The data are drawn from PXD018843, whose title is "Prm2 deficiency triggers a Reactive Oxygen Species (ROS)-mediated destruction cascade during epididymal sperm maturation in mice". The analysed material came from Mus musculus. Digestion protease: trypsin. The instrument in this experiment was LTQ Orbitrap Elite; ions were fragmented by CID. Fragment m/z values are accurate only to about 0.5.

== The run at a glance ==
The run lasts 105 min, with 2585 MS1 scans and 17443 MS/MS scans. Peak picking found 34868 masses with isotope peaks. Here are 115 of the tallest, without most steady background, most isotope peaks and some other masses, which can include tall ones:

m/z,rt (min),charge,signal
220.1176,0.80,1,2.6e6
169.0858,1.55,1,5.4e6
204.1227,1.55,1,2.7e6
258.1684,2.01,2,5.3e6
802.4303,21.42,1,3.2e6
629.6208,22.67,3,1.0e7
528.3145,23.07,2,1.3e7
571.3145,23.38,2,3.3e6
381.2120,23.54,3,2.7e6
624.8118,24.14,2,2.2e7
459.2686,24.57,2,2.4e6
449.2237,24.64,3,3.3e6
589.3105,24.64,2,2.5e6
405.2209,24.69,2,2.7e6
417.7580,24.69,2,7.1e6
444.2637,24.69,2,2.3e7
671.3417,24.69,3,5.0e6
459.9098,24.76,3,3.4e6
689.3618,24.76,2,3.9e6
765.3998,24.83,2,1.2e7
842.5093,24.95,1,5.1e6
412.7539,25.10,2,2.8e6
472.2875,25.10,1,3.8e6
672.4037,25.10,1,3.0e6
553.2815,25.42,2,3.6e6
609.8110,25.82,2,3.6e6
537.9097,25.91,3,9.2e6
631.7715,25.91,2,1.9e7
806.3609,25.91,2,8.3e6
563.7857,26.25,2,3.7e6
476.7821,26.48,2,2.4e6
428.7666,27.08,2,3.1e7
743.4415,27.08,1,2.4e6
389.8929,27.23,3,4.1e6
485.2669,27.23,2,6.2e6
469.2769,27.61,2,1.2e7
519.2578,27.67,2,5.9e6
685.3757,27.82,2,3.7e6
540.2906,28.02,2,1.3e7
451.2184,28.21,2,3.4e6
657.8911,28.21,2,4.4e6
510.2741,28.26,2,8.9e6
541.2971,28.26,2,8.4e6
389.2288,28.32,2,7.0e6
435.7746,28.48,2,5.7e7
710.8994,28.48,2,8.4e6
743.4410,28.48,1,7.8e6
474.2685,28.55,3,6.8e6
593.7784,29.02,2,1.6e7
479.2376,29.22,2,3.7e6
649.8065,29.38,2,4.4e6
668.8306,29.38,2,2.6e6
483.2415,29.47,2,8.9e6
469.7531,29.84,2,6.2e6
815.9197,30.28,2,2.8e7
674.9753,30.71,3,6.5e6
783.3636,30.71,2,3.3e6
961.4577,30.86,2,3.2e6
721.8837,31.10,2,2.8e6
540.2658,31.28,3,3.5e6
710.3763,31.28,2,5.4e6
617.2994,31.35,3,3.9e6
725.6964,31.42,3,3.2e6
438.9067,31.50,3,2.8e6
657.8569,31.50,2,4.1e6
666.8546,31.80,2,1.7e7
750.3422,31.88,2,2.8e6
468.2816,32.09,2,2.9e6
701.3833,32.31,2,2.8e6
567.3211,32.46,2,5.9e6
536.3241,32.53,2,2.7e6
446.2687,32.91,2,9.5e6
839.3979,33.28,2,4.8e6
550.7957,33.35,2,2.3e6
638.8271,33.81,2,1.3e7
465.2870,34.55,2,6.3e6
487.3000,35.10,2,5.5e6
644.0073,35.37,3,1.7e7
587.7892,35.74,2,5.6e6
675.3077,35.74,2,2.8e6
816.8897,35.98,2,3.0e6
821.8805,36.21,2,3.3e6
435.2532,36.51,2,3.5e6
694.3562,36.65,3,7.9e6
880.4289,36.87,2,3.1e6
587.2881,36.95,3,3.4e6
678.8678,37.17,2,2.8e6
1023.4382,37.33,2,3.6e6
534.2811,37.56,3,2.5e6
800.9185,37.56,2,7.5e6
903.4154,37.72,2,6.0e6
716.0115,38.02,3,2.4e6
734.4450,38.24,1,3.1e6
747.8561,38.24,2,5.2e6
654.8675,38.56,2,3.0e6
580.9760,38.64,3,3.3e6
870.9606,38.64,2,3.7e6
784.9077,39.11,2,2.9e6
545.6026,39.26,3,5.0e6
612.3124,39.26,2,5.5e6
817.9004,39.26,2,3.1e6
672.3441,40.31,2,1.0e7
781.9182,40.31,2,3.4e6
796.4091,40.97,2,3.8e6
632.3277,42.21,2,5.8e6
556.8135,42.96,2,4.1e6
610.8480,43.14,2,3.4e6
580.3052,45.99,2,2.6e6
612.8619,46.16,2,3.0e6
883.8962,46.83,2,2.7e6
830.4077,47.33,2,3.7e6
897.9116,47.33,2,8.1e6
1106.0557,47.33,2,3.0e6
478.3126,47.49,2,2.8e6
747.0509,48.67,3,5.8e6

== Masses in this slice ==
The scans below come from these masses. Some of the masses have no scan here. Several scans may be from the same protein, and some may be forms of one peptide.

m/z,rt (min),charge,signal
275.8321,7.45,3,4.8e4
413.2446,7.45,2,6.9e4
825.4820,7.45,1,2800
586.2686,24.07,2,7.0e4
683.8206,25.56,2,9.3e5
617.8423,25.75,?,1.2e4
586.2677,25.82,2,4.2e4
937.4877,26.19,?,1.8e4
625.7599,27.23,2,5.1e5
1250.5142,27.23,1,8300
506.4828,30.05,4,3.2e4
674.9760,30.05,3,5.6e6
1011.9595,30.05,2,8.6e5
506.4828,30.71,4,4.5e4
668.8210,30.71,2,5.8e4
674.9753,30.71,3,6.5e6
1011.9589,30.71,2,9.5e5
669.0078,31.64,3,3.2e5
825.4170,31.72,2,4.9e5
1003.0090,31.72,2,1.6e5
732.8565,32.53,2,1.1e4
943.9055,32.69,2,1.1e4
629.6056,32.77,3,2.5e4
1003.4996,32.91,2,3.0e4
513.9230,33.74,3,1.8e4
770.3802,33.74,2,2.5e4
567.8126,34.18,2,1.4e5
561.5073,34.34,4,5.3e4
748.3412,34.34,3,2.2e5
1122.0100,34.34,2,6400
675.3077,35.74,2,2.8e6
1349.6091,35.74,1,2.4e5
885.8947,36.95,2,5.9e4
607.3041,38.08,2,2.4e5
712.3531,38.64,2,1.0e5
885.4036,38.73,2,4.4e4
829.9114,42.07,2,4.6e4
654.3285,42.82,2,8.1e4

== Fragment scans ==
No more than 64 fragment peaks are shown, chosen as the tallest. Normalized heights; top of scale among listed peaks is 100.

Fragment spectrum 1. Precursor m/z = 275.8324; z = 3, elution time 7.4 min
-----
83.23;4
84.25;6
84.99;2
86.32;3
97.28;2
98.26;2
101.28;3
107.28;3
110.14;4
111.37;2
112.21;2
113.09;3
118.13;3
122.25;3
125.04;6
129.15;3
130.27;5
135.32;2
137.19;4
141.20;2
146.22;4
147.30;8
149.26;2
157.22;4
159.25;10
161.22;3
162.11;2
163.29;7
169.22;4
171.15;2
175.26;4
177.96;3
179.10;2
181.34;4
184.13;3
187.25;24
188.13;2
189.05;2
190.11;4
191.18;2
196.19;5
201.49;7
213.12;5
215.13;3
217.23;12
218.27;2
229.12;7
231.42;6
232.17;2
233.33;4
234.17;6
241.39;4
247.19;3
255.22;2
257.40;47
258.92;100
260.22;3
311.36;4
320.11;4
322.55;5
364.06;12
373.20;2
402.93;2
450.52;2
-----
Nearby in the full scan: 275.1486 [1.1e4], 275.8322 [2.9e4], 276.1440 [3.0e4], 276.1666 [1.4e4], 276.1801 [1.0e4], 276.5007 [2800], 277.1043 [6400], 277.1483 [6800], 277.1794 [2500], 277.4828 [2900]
Possible sequences:
- VSEHILK - 98%
From: A-kinase anchor protein 4 (Akap4, Q60662)
Assignments: [(110.14, "imm. H"), (147.30, "y1"), (159.25, "a2"), (187.25, "b2 or y3++"), (260.22, "y2"), (364.06, "y6++"), (373.20, "y3")]

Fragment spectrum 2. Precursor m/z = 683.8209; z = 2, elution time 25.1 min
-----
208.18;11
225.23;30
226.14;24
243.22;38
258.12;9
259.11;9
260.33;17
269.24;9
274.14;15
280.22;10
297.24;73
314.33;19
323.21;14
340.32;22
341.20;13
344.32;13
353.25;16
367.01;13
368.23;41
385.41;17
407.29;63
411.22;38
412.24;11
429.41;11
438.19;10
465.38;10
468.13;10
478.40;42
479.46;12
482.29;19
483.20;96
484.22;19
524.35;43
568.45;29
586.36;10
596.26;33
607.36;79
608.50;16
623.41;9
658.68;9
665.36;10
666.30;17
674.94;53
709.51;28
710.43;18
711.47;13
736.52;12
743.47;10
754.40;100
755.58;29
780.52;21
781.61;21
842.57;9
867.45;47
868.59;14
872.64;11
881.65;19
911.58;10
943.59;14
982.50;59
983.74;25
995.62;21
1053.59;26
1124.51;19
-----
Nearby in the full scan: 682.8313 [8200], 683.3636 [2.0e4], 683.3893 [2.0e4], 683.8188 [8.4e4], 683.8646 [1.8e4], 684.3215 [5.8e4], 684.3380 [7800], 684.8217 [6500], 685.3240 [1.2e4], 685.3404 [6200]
Possible sequences:
- QNAADIM[Oxidation]EAM[Oxidation]LK - 99%
From: A-kinase anchor protein 4 (Akap4, Q60662)
Assignments: [(225.23, "b2-H2O"), (243.22, "b2"), (260.33, "y2"), (297.24, "b3-NH3"), (314.33, "b3"), (368.23, "b4-NH3"), (407.29, "y3"), (478.40, "y4"), (479.46, "y4 M+1"), (482.29, "b5-H2O"), (483.20, "b5-NH3"), (484.22, "b5-NH3 M+1"), (607.36, "y5"), (608.50, "y5 M+1"), (674.94, "p-H2O++"), (754.40, "y6"), (755.58, "y6 M+1"), (867.45, "y7"), (868.59, "y7 M+1"), (982.50, "y8"), (1053.59, "y9"), (1124.51, "y10")]

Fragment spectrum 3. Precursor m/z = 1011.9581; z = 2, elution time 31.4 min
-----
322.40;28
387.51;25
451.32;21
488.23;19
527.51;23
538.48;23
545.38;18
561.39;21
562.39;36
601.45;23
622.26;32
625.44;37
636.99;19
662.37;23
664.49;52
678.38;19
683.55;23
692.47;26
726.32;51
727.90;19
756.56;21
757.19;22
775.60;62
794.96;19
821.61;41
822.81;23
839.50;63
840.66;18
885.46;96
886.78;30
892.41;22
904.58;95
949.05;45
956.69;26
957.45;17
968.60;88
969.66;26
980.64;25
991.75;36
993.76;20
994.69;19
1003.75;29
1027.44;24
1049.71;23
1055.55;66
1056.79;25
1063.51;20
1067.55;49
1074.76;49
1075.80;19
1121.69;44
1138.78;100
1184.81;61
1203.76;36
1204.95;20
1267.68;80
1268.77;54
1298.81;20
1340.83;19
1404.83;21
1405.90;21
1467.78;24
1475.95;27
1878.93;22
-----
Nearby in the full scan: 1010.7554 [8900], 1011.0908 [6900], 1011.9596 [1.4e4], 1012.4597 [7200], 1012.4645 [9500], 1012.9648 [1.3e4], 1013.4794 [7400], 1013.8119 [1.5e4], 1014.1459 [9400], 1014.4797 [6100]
Possible sequences:
- IASEM[Oxidation]AHEAVELTSSEM[Oxidation]R - 99%
From: A-kinase anchor protein 4 (Akap4, Q60662)
Assignments: [(322.40, "y2"), (451.32, "y3"), (538.48, "y4"), (601.45, "b6-H2O"), (625.44, "y5"), (726.32, "y6"), (756.56, "b7"), (839.50, "y7"), (840.66, "y7 M+1"), (885.46, "b8"), (956.69, "b9"), (968.60, "y8"), (969.66, "y8 M+1"), (1055.55, "b10"), (1067.55, "y9"), (1138.78, "y10"), (1184.81, "b11"), (1267.68, "y11"), (1268.77, "y11 M+1"), (1404.83, "y12"), (1405.90, "y12 M+1"), (1467.78, "b14-H2O"), (1475.95, "y13")]

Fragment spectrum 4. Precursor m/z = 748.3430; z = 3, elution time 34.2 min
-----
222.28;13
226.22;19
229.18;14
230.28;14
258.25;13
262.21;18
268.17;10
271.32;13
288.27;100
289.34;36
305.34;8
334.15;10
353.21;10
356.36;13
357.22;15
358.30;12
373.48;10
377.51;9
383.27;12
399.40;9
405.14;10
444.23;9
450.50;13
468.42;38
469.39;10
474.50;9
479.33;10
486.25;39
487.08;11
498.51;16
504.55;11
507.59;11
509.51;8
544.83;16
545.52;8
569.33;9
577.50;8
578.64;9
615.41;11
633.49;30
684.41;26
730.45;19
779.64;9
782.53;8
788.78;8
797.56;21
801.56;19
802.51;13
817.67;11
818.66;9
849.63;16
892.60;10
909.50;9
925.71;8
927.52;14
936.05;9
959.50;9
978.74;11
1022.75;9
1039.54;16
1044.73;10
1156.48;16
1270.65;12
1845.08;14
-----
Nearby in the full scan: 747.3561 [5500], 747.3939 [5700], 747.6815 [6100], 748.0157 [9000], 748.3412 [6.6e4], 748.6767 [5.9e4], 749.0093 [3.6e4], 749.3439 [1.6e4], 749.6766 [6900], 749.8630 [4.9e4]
Possible sequences:
- LDKEFYEDDDRAEAEEIR - 99%
From: Leucine-rich repeat-containing protein 23 (Lrrc23, O35125)
Assignments: [(229.18, "b2"), (271.32, "y2-NH3"), (288.27, "y2"), (357.22, "b3"), (468.42, "b4-H2O"), (469.39, "b4-H2O M+1"), (486.25, "b4"), (487.08, "b4 M+1"), (544.83, "y9++"), (569.33, "b9-H2O++"), (578.64, "b9++"), (615.41, "b5-H2O"), (633.49, "b5"), (849.63, "b14++"), (925.71, "b7"), (978.74, "b16++"), (1270.65, "b10")]

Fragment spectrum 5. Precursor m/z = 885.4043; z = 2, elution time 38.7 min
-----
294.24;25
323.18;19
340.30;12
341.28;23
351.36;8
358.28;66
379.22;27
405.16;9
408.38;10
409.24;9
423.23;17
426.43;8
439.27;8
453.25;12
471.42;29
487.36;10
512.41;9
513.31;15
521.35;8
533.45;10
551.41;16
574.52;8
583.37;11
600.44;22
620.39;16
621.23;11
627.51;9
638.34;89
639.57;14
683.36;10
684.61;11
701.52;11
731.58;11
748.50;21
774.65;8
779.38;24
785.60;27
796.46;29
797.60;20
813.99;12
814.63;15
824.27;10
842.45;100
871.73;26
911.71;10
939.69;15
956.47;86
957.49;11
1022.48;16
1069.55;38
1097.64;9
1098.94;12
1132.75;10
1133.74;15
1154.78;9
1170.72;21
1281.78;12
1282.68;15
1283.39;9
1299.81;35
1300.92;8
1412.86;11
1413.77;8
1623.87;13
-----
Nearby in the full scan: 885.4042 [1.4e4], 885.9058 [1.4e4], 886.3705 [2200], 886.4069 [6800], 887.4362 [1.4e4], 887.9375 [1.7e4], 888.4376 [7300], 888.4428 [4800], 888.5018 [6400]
Possible sequences:
- DNQIETLNGFSQEM[Oxidation]K - 99%
From: Leucine-rich repeat-containing protein 23 (Lrrc23, O35125)
Assignments: [(294.24, "y2"), (340.30, "b3-H2O"), (341.28, "b3-NH3"), (358.28, "b3"), (423.23, "y3"), (453.25, "b4-H2O"), (471.42, "b4"), (533.45, "y4-H2O"), (551.41, "y4"), (583.37, "b5-NH3"), (600.44, "b5"), (620.39, "y5-H2O"), (638.34, "y5"), (683.36, "b6-H2O"), (684.61, "b6-NH3"), (701.52, "b6"), (785.60, "y6"), (796.46, "b7-H2O"), (814.63, "b7"), (842.45, "y7"), (956.47, "y8"), (957.49, "y8 M+1"), (1069.55, "y9"), (1132.75, "b10"), (1170.72, "y10"), (1281.78, "y11-H2O"), (1282.68, "y11-NH3"), (1299.81, "y11"), (1300.92, "y11 M+1"), (1412.86, "y12"), (1413.77, "y12 M+1"), (1623.87, "b14")]

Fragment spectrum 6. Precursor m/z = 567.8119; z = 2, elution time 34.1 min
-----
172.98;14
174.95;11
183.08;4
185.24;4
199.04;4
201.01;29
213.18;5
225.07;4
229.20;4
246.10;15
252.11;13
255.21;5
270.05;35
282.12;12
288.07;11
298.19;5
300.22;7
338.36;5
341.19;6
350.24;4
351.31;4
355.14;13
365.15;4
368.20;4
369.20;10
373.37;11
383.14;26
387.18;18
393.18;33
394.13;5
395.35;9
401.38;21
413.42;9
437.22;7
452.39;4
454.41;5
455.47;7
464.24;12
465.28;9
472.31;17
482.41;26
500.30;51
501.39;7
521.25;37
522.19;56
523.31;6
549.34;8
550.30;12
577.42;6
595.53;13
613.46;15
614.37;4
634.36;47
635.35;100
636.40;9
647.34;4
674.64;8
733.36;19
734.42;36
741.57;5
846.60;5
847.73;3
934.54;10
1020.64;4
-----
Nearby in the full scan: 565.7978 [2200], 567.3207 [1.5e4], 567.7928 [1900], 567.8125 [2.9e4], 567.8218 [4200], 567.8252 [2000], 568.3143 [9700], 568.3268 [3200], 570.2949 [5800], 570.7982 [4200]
Possible sequences:
- LSSLVIQ[Deamidated]M[Oxidation]AR - 95%
From: A-kinase anchor protein 4 (Akap4, Q60662)
Assignments: [(172.98, "a2"), (183.08, "b2-H2O"), (201.01, "b2"), (229.20, "y2-NH3"), (246.10, "y2"), (270.05, "b3-H2O"), (288.07, "b3"), (383.14, "b4-H2O"), (393.18, "y3"), (394.13, "y3 M+1"), (401.38, "b4"), (472.31, "a5"), (500.30, "b5"), (501.39, "b5 M+1"), (522.19, "y4"), (523.31, "y4 M+1"), (613.46, "b6"), (614.37, "b6 M+1"), (635.35, "y5"), (636.40, "y5 M+1"), (734.42, "y6"), (934.54, "y8")]

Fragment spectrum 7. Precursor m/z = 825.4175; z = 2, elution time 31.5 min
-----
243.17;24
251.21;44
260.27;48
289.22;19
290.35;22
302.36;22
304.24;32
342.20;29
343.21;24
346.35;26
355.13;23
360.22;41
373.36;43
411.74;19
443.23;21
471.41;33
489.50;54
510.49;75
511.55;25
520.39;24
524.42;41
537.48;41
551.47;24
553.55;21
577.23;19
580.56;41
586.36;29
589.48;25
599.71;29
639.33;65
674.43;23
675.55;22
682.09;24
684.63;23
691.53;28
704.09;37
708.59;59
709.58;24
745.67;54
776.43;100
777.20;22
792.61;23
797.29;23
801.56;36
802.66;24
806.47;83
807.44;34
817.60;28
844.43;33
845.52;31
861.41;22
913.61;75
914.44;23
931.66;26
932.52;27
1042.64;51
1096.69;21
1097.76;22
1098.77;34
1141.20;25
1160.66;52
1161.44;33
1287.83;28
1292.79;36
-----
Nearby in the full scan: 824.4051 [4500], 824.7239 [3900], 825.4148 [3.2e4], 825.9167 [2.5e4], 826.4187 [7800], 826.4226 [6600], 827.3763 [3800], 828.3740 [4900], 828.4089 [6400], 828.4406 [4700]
Possible sequences:
- SLTSAERVS[Phospho]EHILK - 80%
From: A-kinase anchor protein 4 (Akap4, Q60662), if the peptide is right
Assignments: [(243.17, "y2-NH3"), (260.27, "y2"), (302.36, "b3"), (373.36, "y3"), (510.49, "y4"), (511.55, "y4 M+1"), (589.48, "b6"), (639.33, "y5"), (708.59, "y6-H3PO4"), (709.58, "y6-H3PO4 M+1"), (776.43, "p-H3PO4++"), (806.47, "y6"), (807.44, "y6 M+1"), (844.43, "b8"), (913.61, "b9-H3PO4"), (914.44, "b9-H3PO4 M+1"), (1042.64, "b10-H3PO4"), (1292.79, "b12-H3PO4")]

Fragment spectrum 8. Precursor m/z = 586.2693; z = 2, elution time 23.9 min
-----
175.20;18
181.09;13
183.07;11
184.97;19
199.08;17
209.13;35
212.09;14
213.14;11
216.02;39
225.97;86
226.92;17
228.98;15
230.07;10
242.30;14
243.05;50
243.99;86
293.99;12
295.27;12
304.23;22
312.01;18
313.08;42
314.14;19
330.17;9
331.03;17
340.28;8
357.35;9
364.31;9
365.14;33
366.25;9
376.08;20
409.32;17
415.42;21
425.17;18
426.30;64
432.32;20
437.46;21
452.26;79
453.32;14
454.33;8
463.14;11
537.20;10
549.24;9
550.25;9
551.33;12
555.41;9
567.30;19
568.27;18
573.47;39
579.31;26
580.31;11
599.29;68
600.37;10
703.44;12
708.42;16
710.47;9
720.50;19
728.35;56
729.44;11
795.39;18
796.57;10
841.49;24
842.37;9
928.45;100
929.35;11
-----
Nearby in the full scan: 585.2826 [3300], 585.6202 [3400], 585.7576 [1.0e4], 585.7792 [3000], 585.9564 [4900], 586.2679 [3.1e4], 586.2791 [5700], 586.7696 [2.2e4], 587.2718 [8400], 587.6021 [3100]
Possible sequences:
- N[Deamidated]QSLEFSAM[Oxidation]K - 70%
- NQ[Deamidated]SLEFSAM[Oxidation]K - 25%
These differ only in where the modification sits.
From: A-kinase anchor protein 4 (Akap4, Q60662)
Assignments for the first candidate: [(216.02, "a2"), (225.97, "b2-H2O"), (243.99, "b2"), (293.99, "y2"), (313.08, "b3-H2O"), (331.03, "b3"), (365.14, "y3"), (366.25, "y3 M+1"), (426.30, "b4-H2O"), (452.26, "y4"), (453.32, "y4 M+1"), (573.47, "b5"), (599.29, "y5"), (600.37, "y5 M+1"), (720.50, "b6"), (728.35, "y6"), (729.44, "y6 M+1"), (841.49, "y7"), (842.37, "y7 M+1"), (928.45, "y8"), (929.35, "y8 M+1")]

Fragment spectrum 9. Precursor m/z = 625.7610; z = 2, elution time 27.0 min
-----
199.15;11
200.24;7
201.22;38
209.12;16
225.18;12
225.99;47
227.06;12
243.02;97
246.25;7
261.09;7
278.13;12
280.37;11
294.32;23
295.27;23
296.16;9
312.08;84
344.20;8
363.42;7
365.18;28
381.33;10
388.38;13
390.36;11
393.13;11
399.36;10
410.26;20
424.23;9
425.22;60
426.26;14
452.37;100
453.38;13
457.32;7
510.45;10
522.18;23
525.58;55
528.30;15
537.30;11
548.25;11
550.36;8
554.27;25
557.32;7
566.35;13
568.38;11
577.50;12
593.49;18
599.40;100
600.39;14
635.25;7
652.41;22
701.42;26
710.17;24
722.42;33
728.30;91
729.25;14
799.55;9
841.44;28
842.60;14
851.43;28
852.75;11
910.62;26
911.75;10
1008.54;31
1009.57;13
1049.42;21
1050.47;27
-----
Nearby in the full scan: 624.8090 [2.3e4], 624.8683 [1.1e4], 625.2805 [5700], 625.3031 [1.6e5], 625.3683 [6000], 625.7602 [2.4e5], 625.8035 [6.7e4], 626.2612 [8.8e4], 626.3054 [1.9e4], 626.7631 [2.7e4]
Possible sequences:
- NQS[Phospho]LEFSAM[Oxidation]K - 99%
From: A-kinase anchor protein 4 (Akap4, Q60662)
Assignments: [(225.18, "b2-H2O"), (243.02, "b2"), (294.32, "y2"), (312.08, "b3-H3PO4"), (365.18, "y3"), (393.13, "b3-NH3"), (410.26, "b3"), (425.22, "b4-H3PO4"), (426.26, "b4-H3PO4 M+1"), (452.37, "y4"), (453.38, "y4 M+1"), (554.27, "b5-H3PO4"), (599.40, "y5"), (600.39, "y5 M+1"), (635.25, "b5-NH3"), (652.41, "b5"), (701.42, "b6-H3PO4"), (728.30, "y6"), (729.25, "y6 M+1"), (799.55, "b6"), (841.44, "y7"), (842.60, "y7 M+1"), (910.62, "y8-H3PO4"), (911.75, "y8-H3PO4 M+1"), (1008.54, "y8"), (1009.57, "y8 M+1")]

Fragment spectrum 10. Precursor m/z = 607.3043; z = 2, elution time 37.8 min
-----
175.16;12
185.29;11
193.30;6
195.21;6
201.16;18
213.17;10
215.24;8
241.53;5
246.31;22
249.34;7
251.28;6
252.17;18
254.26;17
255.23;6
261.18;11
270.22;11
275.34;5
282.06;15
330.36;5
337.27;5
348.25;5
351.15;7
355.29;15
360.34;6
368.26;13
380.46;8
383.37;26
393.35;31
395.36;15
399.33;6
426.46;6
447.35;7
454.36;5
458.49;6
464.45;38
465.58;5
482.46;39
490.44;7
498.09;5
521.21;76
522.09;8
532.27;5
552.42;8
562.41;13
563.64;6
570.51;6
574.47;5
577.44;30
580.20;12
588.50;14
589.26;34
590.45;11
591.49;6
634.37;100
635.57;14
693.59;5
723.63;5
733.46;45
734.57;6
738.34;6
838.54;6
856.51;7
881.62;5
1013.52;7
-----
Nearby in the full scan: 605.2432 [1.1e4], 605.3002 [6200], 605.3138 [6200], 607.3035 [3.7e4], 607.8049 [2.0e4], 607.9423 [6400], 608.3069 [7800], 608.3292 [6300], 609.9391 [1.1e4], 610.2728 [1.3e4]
Compared with scan 6, the neutral mass is about 78.98 Da heavier. Recurring here: that scan's b2, y2 and y3. Shifted by that mass: scan 6's y8 to 1013.52.
Possible sequences:
- LSS[Phospho]LVIQM[Oxidation]AR - 90%
- LS[Phospho]SLVIQM[Oxidation]AR - 5%
These differ only in where the modification sits.
From: A-kinase anchor protein 4 (Akap4, Q60662)
Assignments for the first candidate: [(175.16, "y1"), (201.16, "b2"), (246.31, "y2"), (270.22, "b3-H3PO4"), (368.26, "b3"), (383.37, "b4-H3PO4"), (393.35, "y3"), (458.49, "y8-H3PO4++"), (482.46, "b5-H3PO4"), (521.21, "y4"), (522.09, "y4 M+1"), (562.41, "b5-H2O"), (580.20, "b5"), (634.37, "y5"), (693.59, "b6"), (723.63, "b7-H3PO4"), (733.46, "y6"), (734.57, "y6 M+1"), (1013.52, "y8")]

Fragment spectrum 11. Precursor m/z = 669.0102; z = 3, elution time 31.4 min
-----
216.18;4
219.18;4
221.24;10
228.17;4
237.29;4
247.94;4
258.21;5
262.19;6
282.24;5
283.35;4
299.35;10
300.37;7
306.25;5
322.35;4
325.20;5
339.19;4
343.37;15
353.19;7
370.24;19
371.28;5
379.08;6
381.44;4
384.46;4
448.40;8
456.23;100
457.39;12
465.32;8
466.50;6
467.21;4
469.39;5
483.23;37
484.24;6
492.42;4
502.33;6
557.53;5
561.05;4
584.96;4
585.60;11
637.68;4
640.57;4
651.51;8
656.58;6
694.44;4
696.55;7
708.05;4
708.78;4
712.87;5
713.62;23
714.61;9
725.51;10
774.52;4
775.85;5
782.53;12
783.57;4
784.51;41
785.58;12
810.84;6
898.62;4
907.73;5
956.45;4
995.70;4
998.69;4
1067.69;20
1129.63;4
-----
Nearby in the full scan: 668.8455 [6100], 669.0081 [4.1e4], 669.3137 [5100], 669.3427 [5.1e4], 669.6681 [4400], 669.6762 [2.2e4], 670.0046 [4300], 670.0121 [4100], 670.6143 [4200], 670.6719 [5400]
Possible sequences:
- SNPAINQGPQTIAQEPPSR - 99%
From: Uncharacterized protein NG8 (NG8, O70357)
Assignments: [(262.19, "y2"), (282.24, "b3-NH3"), (299.35, "b3"), (370.24, "b4"), (371.28, "b4 M+1"), (456.23, "y4"), (457.39, "y4 M+1"), (465.32, "b5-H2O"), (483.23, "b5"), (484.24, "b5 M+1"), (585.60, "y5"), (713.62, "y6"), (714.61, "y6 M+1"), (725.51, "b7"), (782.53, "b8"), (783.57, "b8 M+1"), (784.51, "y7"), (785.58, "y7 M+1"), (998.69, "y9")]

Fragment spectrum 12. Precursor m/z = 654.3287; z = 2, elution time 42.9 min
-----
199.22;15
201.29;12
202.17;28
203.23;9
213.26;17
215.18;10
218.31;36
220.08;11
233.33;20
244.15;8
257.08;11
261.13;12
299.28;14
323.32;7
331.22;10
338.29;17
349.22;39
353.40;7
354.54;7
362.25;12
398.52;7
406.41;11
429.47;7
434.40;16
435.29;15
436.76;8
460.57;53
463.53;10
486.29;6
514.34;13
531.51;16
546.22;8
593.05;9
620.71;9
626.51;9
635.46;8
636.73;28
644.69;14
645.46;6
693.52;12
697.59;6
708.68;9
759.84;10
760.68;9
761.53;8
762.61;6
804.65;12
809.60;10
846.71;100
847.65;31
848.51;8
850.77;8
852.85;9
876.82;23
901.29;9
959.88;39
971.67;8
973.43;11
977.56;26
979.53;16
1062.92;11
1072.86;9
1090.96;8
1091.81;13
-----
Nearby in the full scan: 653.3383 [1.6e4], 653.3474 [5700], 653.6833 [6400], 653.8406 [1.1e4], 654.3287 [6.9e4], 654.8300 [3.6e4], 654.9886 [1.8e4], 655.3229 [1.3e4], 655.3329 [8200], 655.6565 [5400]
Possible sequences:
- SNM[Oxidation]ISDLAELAK - 99%
From: Leucine-rich repeat-containing protein 23 (Lrrc23, O35125)
Assignments: [(201.29, "y2-NH3"), (202.17, "b2"), (218.31, "y2"), (331.22, "b3-H2O or y3"), (349.22, "b3"), (434.40, "a4"), (460.57, "y4"), (531.51, "y5"), (626.51, "y6-H2O"), (644.69, "y6"), (846.71, "y8"), (847.65, "y8 M+1"), (959.88, "y9"), (977.56, "b9")]

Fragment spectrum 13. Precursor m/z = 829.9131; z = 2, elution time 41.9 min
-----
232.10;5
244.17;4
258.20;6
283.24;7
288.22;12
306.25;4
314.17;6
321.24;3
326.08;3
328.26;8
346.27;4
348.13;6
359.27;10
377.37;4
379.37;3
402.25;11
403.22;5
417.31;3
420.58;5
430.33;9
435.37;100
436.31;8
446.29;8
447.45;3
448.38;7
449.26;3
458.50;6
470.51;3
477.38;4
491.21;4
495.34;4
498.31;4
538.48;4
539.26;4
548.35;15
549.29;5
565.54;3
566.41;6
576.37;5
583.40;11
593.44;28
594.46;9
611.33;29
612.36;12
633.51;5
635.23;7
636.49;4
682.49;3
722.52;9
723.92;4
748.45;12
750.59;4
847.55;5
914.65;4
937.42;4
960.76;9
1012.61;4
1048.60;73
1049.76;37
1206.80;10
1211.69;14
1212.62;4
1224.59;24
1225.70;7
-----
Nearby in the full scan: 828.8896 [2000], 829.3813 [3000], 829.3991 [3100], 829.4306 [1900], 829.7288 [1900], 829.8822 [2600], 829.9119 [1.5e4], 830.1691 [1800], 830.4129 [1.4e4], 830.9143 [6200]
Possible sequences:
- GFTAAYPTQSSIPYR - 99%
From: O(6)-methylguanine-induced apoptosis 2 (Stpg1, Q9D2F5)
Assignments: [(288.22, "b3-H2O"), (306.25, "b3"), (321.24, "y2-NH3"), (359.27, "b4-H2O"), (377.37, "b4"), (430.33, "b5-H2O"), (435.37, "y3"), (436.31, "y3 M+1"), (448.38, "b5"), (548.35, "y4"), (549.29, "y4 M+1"), (583.40, "a6"), (593.44, "b6-H2O"), (594.46, "b6-H2O M+1"), (611.33, "b6"), (612.36, "b6 M+1"), (722.52, "y6"), (937.42, "b9"), (1048.60, "y9"), (1049.76, "y9 M+1"), (1211.69, "y10"), (1212.62, "y10 M+1"), (1224.59, "b12"), (1225.70, "b12 M+1")]

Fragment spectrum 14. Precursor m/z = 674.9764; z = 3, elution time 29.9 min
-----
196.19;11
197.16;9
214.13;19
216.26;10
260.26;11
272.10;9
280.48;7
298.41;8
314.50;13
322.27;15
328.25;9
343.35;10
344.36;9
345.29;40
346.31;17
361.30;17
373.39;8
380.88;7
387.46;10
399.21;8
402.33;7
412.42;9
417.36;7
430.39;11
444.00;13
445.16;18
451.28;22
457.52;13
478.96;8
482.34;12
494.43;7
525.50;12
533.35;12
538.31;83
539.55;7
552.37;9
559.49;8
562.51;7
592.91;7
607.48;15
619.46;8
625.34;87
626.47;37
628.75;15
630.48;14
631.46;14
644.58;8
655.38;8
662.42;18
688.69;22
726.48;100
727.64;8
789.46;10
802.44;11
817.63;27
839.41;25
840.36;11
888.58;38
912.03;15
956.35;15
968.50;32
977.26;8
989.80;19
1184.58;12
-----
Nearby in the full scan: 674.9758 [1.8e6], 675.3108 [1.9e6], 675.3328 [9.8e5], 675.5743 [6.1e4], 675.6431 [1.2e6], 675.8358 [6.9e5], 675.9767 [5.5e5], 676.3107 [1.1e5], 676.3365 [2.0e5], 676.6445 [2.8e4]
Same neutral mass as scan 3, at another charge. Recurring here: scan 3's b11, y2, y3, y4, y5, y6, y7 and y8.
Possible sequences:
- IASEM[Oxidation]AHEAVELTSSEM[Oxidation]R - 99%
From: A-kinase anchor protein 4 (Akap4, Q60662)
Assignments: [(272.10, "b3"), (322.27, "y2"), (451.28, "y3"), (478.96, "b9++"), (525.50, "y9-H2O++"), (538.31, "y4"), (592.91, "b11++"), (619.46, "b6"), (625.34, "y5"), (626.47, "y5 M+1"), (726.48, "y6"), (727.64, "y6 M+1"), (839.41, "y7"), (840.36, "y7 M+1"), (956.35, "b9"), (968.50, "y8"), (1184.58, "b11")]

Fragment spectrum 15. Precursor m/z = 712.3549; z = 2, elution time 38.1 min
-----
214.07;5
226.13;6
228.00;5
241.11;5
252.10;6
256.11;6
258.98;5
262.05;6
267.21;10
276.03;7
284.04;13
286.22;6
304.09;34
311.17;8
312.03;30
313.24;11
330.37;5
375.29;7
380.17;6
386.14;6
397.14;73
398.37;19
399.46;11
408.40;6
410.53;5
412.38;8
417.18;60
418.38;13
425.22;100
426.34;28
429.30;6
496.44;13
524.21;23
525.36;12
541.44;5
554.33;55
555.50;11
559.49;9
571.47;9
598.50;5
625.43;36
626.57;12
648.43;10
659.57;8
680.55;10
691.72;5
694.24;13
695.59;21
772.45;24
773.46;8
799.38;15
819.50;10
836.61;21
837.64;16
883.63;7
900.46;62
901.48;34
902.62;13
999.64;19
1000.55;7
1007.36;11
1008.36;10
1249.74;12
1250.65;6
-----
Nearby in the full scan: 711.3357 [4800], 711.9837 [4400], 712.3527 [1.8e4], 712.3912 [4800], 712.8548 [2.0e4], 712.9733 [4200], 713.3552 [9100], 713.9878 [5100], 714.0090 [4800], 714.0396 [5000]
Possible sequences:
- [Gln->pyro-Glu]-QEALVQM[Oxidation]AHLER - 99%
From: Leucine-rich repeat-containing protein 23 (Lrrc23, O35125)
Assignments: [(241.11, "b2"), (284.04, "a3"), (286.22, "y2-H2O"), (304.09, "y2"), (312.03, "b3"), (397.14, "a4"), (417.18, "y3"), (418.38, "y3 M+1"), (425.22, "b4"), (426.34, "b4 M+1"), (496.44, "a5"), (524.21, "b5"), (554.33, "y4"), (555.50, "y4 M+1"), (625.43, "y5"), (626.57, "y5 M+1"), (772.45, "y6"), (773.46, "y6 M+1"), (799.38, "b7"), (900.46, "y7"), (901.48, "y7 M+1"), (999.64, "y8"), (1000.55, "y8 M+1"), (1007.36, "b9"), (1249.74, "b11"), (1250.65, "b11 M+1")]

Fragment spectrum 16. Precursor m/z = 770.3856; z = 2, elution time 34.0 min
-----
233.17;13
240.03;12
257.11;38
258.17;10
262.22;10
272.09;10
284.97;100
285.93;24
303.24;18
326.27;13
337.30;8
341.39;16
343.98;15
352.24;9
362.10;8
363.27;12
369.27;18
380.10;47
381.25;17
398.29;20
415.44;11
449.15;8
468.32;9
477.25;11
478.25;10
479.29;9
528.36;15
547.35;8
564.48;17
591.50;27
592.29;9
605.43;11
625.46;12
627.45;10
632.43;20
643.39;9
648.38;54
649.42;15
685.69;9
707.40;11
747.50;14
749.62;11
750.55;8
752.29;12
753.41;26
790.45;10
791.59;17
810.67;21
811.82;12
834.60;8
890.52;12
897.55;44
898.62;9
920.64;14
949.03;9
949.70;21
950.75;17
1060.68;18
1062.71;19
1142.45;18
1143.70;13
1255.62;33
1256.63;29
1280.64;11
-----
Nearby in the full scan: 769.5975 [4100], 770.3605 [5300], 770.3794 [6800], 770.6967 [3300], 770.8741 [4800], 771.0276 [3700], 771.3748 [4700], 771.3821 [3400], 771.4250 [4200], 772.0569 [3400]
Possible sequences:
- HFISSASFVSNTSR - 99%
From: O(6)-methylguanine-induced apoptosis 2 (Stpg1, Q9D2F5)
Assignments: [(257.11, "a2"), (262.22, "y2"), (284.97, "b2"), (363.27, "y3"), (380.10, "b3-H2O"), (381.25, "b3-H2O M+1"), (398.29, "b3"), (477.25, "y4"), (528.36, "y10++"), (547.35, "y5-NH3"), (564.48, "y5"), (625.46, "b6-H2O"), (643.39, "b6"), (810.67, "y7"), (811.82, "y7 M+1"), (897.55, "y8"), (898.62, "y8 M+1"), (1142.45, "y11"), (1255.62, "y12"), (1256.63, "y12 M+1")]

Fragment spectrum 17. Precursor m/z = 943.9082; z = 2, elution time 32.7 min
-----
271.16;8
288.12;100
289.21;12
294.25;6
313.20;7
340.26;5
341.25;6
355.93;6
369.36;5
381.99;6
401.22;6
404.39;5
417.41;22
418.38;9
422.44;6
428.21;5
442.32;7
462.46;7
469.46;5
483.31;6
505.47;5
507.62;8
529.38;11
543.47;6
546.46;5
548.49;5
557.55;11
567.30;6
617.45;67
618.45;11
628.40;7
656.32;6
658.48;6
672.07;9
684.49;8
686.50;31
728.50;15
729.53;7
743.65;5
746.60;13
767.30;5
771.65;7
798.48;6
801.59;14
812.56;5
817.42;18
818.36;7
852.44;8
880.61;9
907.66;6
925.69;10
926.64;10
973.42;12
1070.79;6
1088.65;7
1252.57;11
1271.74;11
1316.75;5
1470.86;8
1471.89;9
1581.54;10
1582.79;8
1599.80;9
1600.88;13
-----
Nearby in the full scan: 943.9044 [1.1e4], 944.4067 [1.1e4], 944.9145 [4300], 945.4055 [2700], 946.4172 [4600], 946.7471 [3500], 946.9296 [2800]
Possible sequences:
- EFYEDDDRAEAEEIR - 99%
From: Leucine-rich repeat-containing protein 23 (Lrrc23, O35125)
Assignments: [(271.16, "y2-NH3"), (288.12, "y2"), (417.41, "y3"), (418.38, "y3 M+1"), (422.44, "b3-H2O"), (529.38, "y4-NH3"), (546.46, "y4"), (617.45, "y5"), (618.45, "y5 M+1"), (656.32, "a5"), (684.49, "b5"), (728.50, "y6-H2O"), (746.60, "y6"), (817.42, "y7"), (818.36, "y7 M+1"), (973.42, "y8"), (1088.65, "y9"), (1252.57, "b10-H2O"), (1470.86, "b12"), (1471.89, "b12 M+1"), (1581.54, "b13-H2O"), (1582.79, "b13-NH3"), (1599.80, "b13")]

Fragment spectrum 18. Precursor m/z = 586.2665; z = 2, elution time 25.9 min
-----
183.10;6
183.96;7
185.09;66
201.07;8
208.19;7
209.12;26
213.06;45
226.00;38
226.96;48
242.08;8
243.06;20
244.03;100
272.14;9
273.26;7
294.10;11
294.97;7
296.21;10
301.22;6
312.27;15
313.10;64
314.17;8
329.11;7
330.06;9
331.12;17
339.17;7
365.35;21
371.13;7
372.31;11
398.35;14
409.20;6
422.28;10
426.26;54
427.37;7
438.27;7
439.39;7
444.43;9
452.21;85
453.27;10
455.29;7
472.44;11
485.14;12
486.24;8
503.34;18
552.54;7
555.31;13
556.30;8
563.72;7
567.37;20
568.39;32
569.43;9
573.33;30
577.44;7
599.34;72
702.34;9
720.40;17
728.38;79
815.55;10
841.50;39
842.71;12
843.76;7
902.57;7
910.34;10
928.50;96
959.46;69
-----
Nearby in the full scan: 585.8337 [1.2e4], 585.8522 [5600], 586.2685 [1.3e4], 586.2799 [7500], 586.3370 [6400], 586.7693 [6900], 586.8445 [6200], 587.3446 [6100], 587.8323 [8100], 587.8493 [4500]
Compared with scan 9, the neutral mass is about 78.99 Da lighter. Recurring here: scan 9's y2, y3, y4, y5, y6 and y7. Moved by the same mass: scan 9's b3 to 331.12, b5 to 573.33, b6 to 720.40.
Possible sequences:
- N[Deamidated]QSLEFSAM[Oxidation]K - 70%
- NQ[Deamidated]SLEFSAM[Oxidation]K - 30%
These differ only in where the modification sits.
From: A-kinase anchor protein 4 (Akap4, Q60662)
Assignments for the first candidate: [(244.03, "b2"), (294.10, "y2"), (313.10, "b3-H2O"), (331.12, "b3"), (365.35, "y3"), (426.26, "b4-H2O"), (452.21, "y4"), (453.27, "y4 M+1"), (555.31, "b5-H2O"), (573.33, "b5"), (577.44, "p-H2O++"), (599.34, "y5"), (702.34, "b6-H2O"), (720.40, "b6"), (728.38, "y6"), (841.50, "y7"), (928.50, "y8")]

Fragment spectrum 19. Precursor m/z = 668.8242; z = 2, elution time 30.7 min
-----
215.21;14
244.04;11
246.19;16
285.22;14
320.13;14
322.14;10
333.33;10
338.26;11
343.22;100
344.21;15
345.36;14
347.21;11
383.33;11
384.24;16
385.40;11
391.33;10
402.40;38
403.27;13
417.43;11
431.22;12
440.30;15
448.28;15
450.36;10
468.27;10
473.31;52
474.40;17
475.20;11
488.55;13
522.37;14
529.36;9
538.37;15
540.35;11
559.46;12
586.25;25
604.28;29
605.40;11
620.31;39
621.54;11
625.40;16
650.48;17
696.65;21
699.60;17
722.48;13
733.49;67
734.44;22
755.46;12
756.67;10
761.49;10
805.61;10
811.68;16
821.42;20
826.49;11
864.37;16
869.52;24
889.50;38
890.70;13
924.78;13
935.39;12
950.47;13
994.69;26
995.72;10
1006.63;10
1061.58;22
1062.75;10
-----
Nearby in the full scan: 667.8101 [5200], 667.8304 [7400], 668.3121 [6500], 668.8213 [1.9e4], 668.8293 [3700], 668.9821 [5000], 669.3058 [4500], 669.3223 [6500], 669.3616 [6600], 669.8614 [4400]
Possible sequences:
- GAM[Oxidation]GDGVLM[Oxidation]AGGIR - 99%
From: Zonadhesin (Zan, O88799)
Assignments: [(384.24, "y4-H2O"), (402.40, "y4"), (403.27, "y4 M+1"), (448.28, "b5"), (473.31, "y5"), (474.40, "y5 M+1"), (586.25, "b7-H2O"), (604.28, "b7"), (605.40, "b7 M+1"), (620.31, "y6"), (733.49, "y7"), (734.44, "y7 M+1"), (864.37, "b9"), (889.50, "y9"), (935.39, "b10"), (1061.58, "y11"), (1062.75, "y11 M+1")]

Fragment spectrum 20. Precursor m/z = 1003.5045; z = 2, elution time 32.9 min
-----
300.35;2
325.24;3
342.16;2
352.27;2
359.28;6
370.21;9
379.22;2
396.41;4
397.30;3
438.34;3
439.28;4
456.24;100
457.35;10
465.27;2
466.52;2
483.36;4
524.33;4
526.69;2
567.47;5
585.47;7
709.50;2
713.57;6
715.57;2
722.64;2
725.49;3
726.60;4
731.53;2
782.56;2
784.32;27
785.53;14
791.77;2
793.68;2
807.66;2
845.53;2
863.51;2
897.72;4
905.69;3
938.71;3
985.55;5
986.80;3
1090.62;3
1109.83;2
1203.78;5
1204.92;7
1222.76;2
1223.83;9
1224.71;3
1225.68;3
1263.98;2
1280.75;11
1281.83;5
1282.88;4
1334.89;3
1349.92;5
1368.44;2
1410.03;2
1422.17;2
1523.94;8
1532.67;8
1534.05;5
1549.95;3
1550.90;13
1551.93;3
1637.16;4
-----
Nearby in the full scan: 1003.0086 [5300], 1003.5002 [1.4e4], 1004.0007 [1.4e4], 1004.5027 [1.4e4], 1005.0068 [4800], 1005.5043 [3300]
Compared with scan 11, this peptide measures about 0.99 Da heavier. Recurring here: that scan's b4, b5, y4, y5, y6 and y7.
Possible sequences:
- SNPAINQ[Deamidated]GPQTIAQEPPSR - 55%
- SNPAINQGPQ[Deamidated]TIAQEPPSR - 20%
- SNPAIN[Deamidated]QGPQTIAQEPPSR - 20%
These differ only in where the modification sits.
From: Uncharacterized protein NG8 (NG8, O70357)
Assignments for the first candidate: [(352.27, "b4-H2O"), (359.28, "y3"), (370.21, "b4"), (438.34, "y4-H2O"), (439.28, "y4-NH3"), (456.24, "y4"), (457.35, "y4 M+1"), (465.27, "b5-H2O"), (483.36, "b5"), (567.47, "y5-H2O"), (585.47, "y5"), (709.50, "b7-NH3"), (713.57, "y6"), (726.60, "b7"), (784.32, "y7"), (863.51, "b9-NH3"), (897.72, "y8"), (1222.76, "b12"), (1223.83, "y11"), (1224.71, "y11 M+1"), (1280.75, "y12"), (1281.83, "y12 M+1"), (1523.94, "y14"), (1532.67, "b15-H2O"), (1550.90, "b15"), (1551.93, "b15 M+1")]

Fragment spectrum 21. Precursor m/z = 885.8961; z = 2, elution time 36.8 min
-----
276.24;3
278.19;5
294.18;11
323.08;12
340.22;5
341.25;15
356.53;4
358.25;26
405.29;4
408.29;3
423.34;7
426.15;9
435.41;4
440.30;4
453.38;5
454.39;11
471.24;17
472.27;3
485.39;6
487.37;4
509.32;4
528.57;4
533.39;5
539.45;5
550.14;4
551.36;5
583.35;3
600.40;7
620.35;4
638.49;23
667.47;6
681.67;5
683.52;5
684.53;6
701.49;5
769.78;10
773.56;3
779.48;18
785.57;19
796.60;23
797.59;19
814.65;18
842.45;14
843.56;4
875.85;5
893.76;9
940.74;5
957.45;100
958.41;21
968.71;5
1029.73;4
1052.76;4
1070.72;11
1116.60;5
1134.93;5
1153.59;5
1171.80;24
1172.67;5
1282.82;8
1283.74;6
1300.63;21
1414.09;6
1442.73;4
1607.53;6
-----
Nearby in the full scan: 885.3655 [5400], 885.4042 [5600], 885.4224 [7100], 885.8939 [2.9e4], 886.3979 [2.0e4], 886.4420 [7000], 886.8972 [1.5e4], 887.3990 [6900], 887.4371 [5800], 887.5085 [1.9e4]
Relative to scan 5, the neutral mass is about 0.98 Da heavier. Shared peaks include scan 5's b6, b7, y2, y3, y4, y5, y6 and y7.
Possible sequences:
- DNQIETLN[Deamidated]GFSQEM[Oxidation]K - 98%
From: Leucine-rich repeat-containing protein 23 (Lrrc23, O35125)
Assignments: [(276.24, "y2-H2O"), (294.18, "y2"), (340.22, "b3-H2O"), (341.25, "b3-NH3"), (358.25, "b3"), (405.29, "y3-H2O"), (423.34, "y3"), (453.38, "b4-H2O"), (454.39, "b4-NH3"), (471.24, "b4"), (472.27, "b4 M+1"), (533.39, "y4-H2O"), (551.36, "y4"), (583.35, "b5-NH3"), (600.40, "b5"), (620.35, "y5-H2O"), (638.49, "y5"), (683.52, "b6-H2O"), (684.53, "b6-NH3"), (701.49, "b6"), (785.57, "y6"), (796.60, "b7-H2O"), (814.65, "b7"), (842.45, "y7"), (843.56, "y7 M+1"), (957.45, "y8"), (958.41, "y8 M+1"), (968.71, "b9-H2O"), (1070.72, "y9"), (1116.60, "b10-NH3"), (1153.59, "y10-H2O"), (1171.80, "y10"), (1172.67, "y10 M+1"), (1282.82, "y11-H2O"), (1300.63, "y11")]

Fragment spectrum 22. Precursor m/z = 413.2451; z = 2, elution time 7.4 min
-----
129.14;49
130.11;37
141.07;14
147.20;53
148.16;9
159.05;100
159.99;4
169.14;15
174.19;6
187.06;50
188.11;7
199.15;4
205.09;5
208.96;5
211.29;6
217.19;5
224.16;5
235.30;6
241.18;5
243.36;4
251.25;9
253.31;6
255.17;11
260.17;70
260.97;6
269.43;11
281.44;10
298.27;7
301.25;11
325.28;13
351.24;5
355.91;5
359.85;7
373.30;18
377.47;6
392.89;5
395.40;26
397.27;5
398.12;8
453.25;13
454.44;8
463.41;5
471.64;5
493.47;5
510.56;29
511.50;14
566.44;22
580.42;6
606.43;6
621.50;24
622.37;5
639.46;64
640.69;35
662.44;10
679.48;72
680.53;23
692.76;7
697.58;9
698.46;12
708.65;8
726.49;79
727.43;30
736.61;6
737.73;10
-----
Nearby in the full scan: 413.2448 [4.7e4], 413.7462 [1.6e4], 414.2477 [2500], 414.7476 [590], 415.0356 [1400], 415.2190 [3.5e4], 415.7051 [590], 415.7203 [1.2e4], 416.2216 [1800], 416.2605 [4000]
Same neutral mass as scan 1, at another charge and at about the same time. Shared peaks include scan 1's y1, y2 and y3.
Possible sequences:
- VSEHILK - 99%
From: A-kinase anchor protein 4 (Akap4, Q60662)
Assignments: [(129.14, "y1-H2O"), (147.20, "y1"), (159.05, "a2"), (169.14, "b2-H2O"), (187.06, "b2"), (260.17, "y2"), (298.27, "b3-H2O"), (373.30, "y3"), (453.25, "b4"), (493.47, "y4-NH3"), (510.56, "y4"), (566.44, "b5"), (639.46, "y5"), (679.48, "b6"), (680.53, "b6 M+1"), (726.49, "y6"), (727.43, "y6 M+1")]

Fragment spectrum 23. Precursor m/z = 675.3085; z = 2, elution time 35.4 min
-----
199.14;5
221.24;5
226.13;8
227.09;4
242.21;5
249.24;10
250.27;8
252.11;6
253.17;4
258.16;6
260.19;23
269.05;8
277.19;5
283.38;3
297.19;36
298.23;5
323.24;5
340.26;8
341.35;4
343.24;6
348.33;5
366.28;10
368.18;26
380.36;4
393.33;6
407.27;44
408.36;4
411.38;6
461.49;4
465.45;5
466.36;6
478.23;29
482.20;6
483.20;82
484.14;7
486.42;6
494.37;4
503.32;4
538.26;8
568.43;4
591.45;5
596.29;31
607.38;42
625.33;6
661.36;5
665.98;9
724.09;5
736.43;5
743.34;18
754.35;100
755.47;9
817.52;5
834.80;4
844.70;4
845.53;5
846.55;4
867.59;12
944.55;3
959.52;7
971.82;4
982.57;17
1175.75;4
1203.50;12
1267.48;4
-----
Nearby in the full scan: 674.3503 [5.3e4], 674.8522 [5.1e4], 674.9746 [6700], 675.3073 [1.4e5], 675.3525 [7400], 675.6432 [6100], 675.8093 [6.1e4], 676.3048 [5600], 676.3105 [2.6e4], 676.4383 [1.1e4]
Against scan 2, the neutral mass is about 17.02 Da lighter. Recurring here: that scan's y2, y3, y4, y5, y6, y7 and y8. Moved by the same mass: scan 2's b2 to 226.13, b3 to 297.19.
Possible sequences:
- [Gln->pyro-Glu]-QNAADIM[Oxidation]EAM[Oxidation]LK - 99%
From: A-kinase anchor protein 4 (Akap4, Q60662)
Assignments: [(226.13, "b2"), (242.21, "y2-H2O"), (260.19, "y2"), (269.05, "a3"), (297.19, "b3"), (340.26, "a4"), (368.18, "b4"), (407.27, "y3"), (408.36, "y3 M+1"), (478.23, "y4"), (483.20, "b5"), (484.14, "b5 M+1"), (596.29, "b6"), (607.38, "y5"), (665.98, "p-H2O++"), (736.43, "y6-H2O"), (743.34, "b7"), (754.35, "y6"), (755.47, "y6 M+1"), (867.59, "y7"), (982.57, "y8"), (1203.50, "b11")]

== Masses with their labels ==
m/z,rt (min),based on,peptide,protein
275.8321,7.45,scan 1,VSEHILK,Akap4
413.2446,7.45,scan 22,VSEHILK,Akap4
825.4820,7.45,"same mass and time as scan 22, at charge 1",VSEHILK,Akap4
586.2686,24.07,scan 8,N[Deamidated]QSLEFSAM[Oxidation]K (site uncertain),Akap4
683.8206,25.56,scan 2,QNAADIM[Oxidation]EAM[Oxidation]LK,Akap4
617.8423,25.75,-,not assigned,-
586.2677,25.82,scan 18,N[Deamidated]QSLEFSAM[Oxidation]K (site uncertain),Akap4
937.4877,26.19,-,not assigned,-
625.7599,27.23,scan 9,NQS[Phospho]LEFSAM[Oxidation]K,Akap4
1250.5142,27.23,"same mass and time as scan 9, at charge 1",NQS[Phospho]LEFSAM[Oxidation]K,Akap4
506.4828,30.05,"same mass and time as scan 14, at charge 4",IASEM[Oxidation]AHEAVELTSSEM[Oxidation]R,Akap4
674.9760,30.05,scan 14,IASEM[Oxidation]AHEAVELTSSEM[Oxidation]R,Akap4
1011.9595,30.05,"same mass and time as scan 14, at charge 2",IASEM[Oxidation]AHEAVELTSSEM[Oxidation]R,Akap4
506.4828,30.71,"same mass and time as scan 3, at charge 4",IASEM[Oxidation]AHEAVELTSSEM[Oxidation]R,Akap4
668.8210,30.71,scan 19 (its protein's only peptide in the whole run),GAM[Oxidation]GDGVLM[Oxidation]AGGIR,Zan (rests on one peptide)
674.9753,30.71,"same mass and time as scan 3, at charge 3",IASEM[Oxidation]AHEAVELTSSEM[Oxidation]R,Akap4
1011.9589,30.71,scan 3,IASEM[Oxidation]AHEAVELTSSEM[Oxidation]R,Akap4
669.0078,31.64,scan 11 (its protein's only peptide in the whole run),SNPAINQGPQTIAQEPPSR,NG8 (rests on one peptide)
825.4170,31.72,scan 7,SLTSAERVS[Phospho]EHILK (uncertain),"Akap4, if the peptide is right"
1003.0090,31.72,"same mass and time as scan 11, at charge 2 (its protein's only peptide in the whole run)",SNPAINQGPQTIAQEPPSR,NG8 (rests on one peptide)
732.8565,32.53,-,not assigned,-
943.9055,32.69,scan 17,EFYEDDDRAEAEEIR,Lrrc23
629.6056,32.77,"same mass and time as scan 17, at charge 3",EFYEDDDRAEAEEIR,Lrrc23
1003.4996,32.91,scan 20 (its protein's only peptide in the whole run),SNPAINQ[Deamidated]GPQTIAQEPPSR (site uncertain),NG8 (rests on one peptide)
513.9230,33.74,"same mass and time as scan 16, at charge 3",HFISSASFVSNTSR,Stpg1
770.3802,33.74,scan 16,HFISSASFVSNTSR,Stpg1
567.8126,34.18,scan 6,LSSLVIQ[Deamidated]M[Oxidation]AR,Akap4
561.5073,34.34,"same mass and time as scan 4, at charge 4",LDKEFYEDDDRAEAEEIR,Lrrc23
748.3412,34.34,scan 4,LDKEFYEDDDRAEAEEIR,Lrrc23
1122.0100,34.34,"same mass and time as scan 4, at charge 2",LDKEFYEDDDRAEAEEIR,Lrrc23
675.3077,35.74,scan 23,[Gln->pyro-Glu]-QNAADIM[Oxidation]EAM[Oxidation]LK,Akap4
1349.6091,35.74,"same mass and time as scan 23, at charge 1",[Gln->pyro-Glu]-QNAADIM[Oxidation]EAM[Oxidation]LK,Akap4
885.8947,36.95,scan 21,DNQIETLN[Deamidated]GFSQEM[Oxidation]K,Lrrc23
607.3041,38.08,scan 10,LSS[Phospho]LVIQM[Oxidation]AR (site uncertain),Akap4
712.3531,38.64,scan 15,[Gln->pyro-Glu]-QEALVQM[Oxidation]AHLER,Lrrc23
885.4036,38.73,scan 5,DNQIETLNGFSQEM[Oxidation]K,Lrrc23
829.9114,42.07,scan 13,GFTAAYPTQSSIPYR,Stpg1
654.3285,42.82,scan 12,SNM[Oxidation]ISDLAELAK,Lrrc23

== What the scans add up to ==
- Scans 1, 2, 3, 6, 8, 9, 10, 14, 18, 22 and 23: 5 peptides of A-kinase anchor protein 4 (Akap4, Q60662). These scans cover residues 224-233, 269-286, 416-427, 461-470 and 496-502 of its 849 residues. Scan 7 may belong here too.
- Scans 4, 5, 12, 15, 17 and 21: 5 peptides of Leucine-rich repeat-containing protein 23 (Lrrc23, O35125). These scans cover residues 228-242, 251-262 and 287-316 of its 340 residues.
- Scans 13 and 16: 2 peptides of O(6)-methylguanine-induced apoptosis 2 (Stpg1, Q9D2F5). These scans cover residues 30-44 and 290-303 of its 341 residues.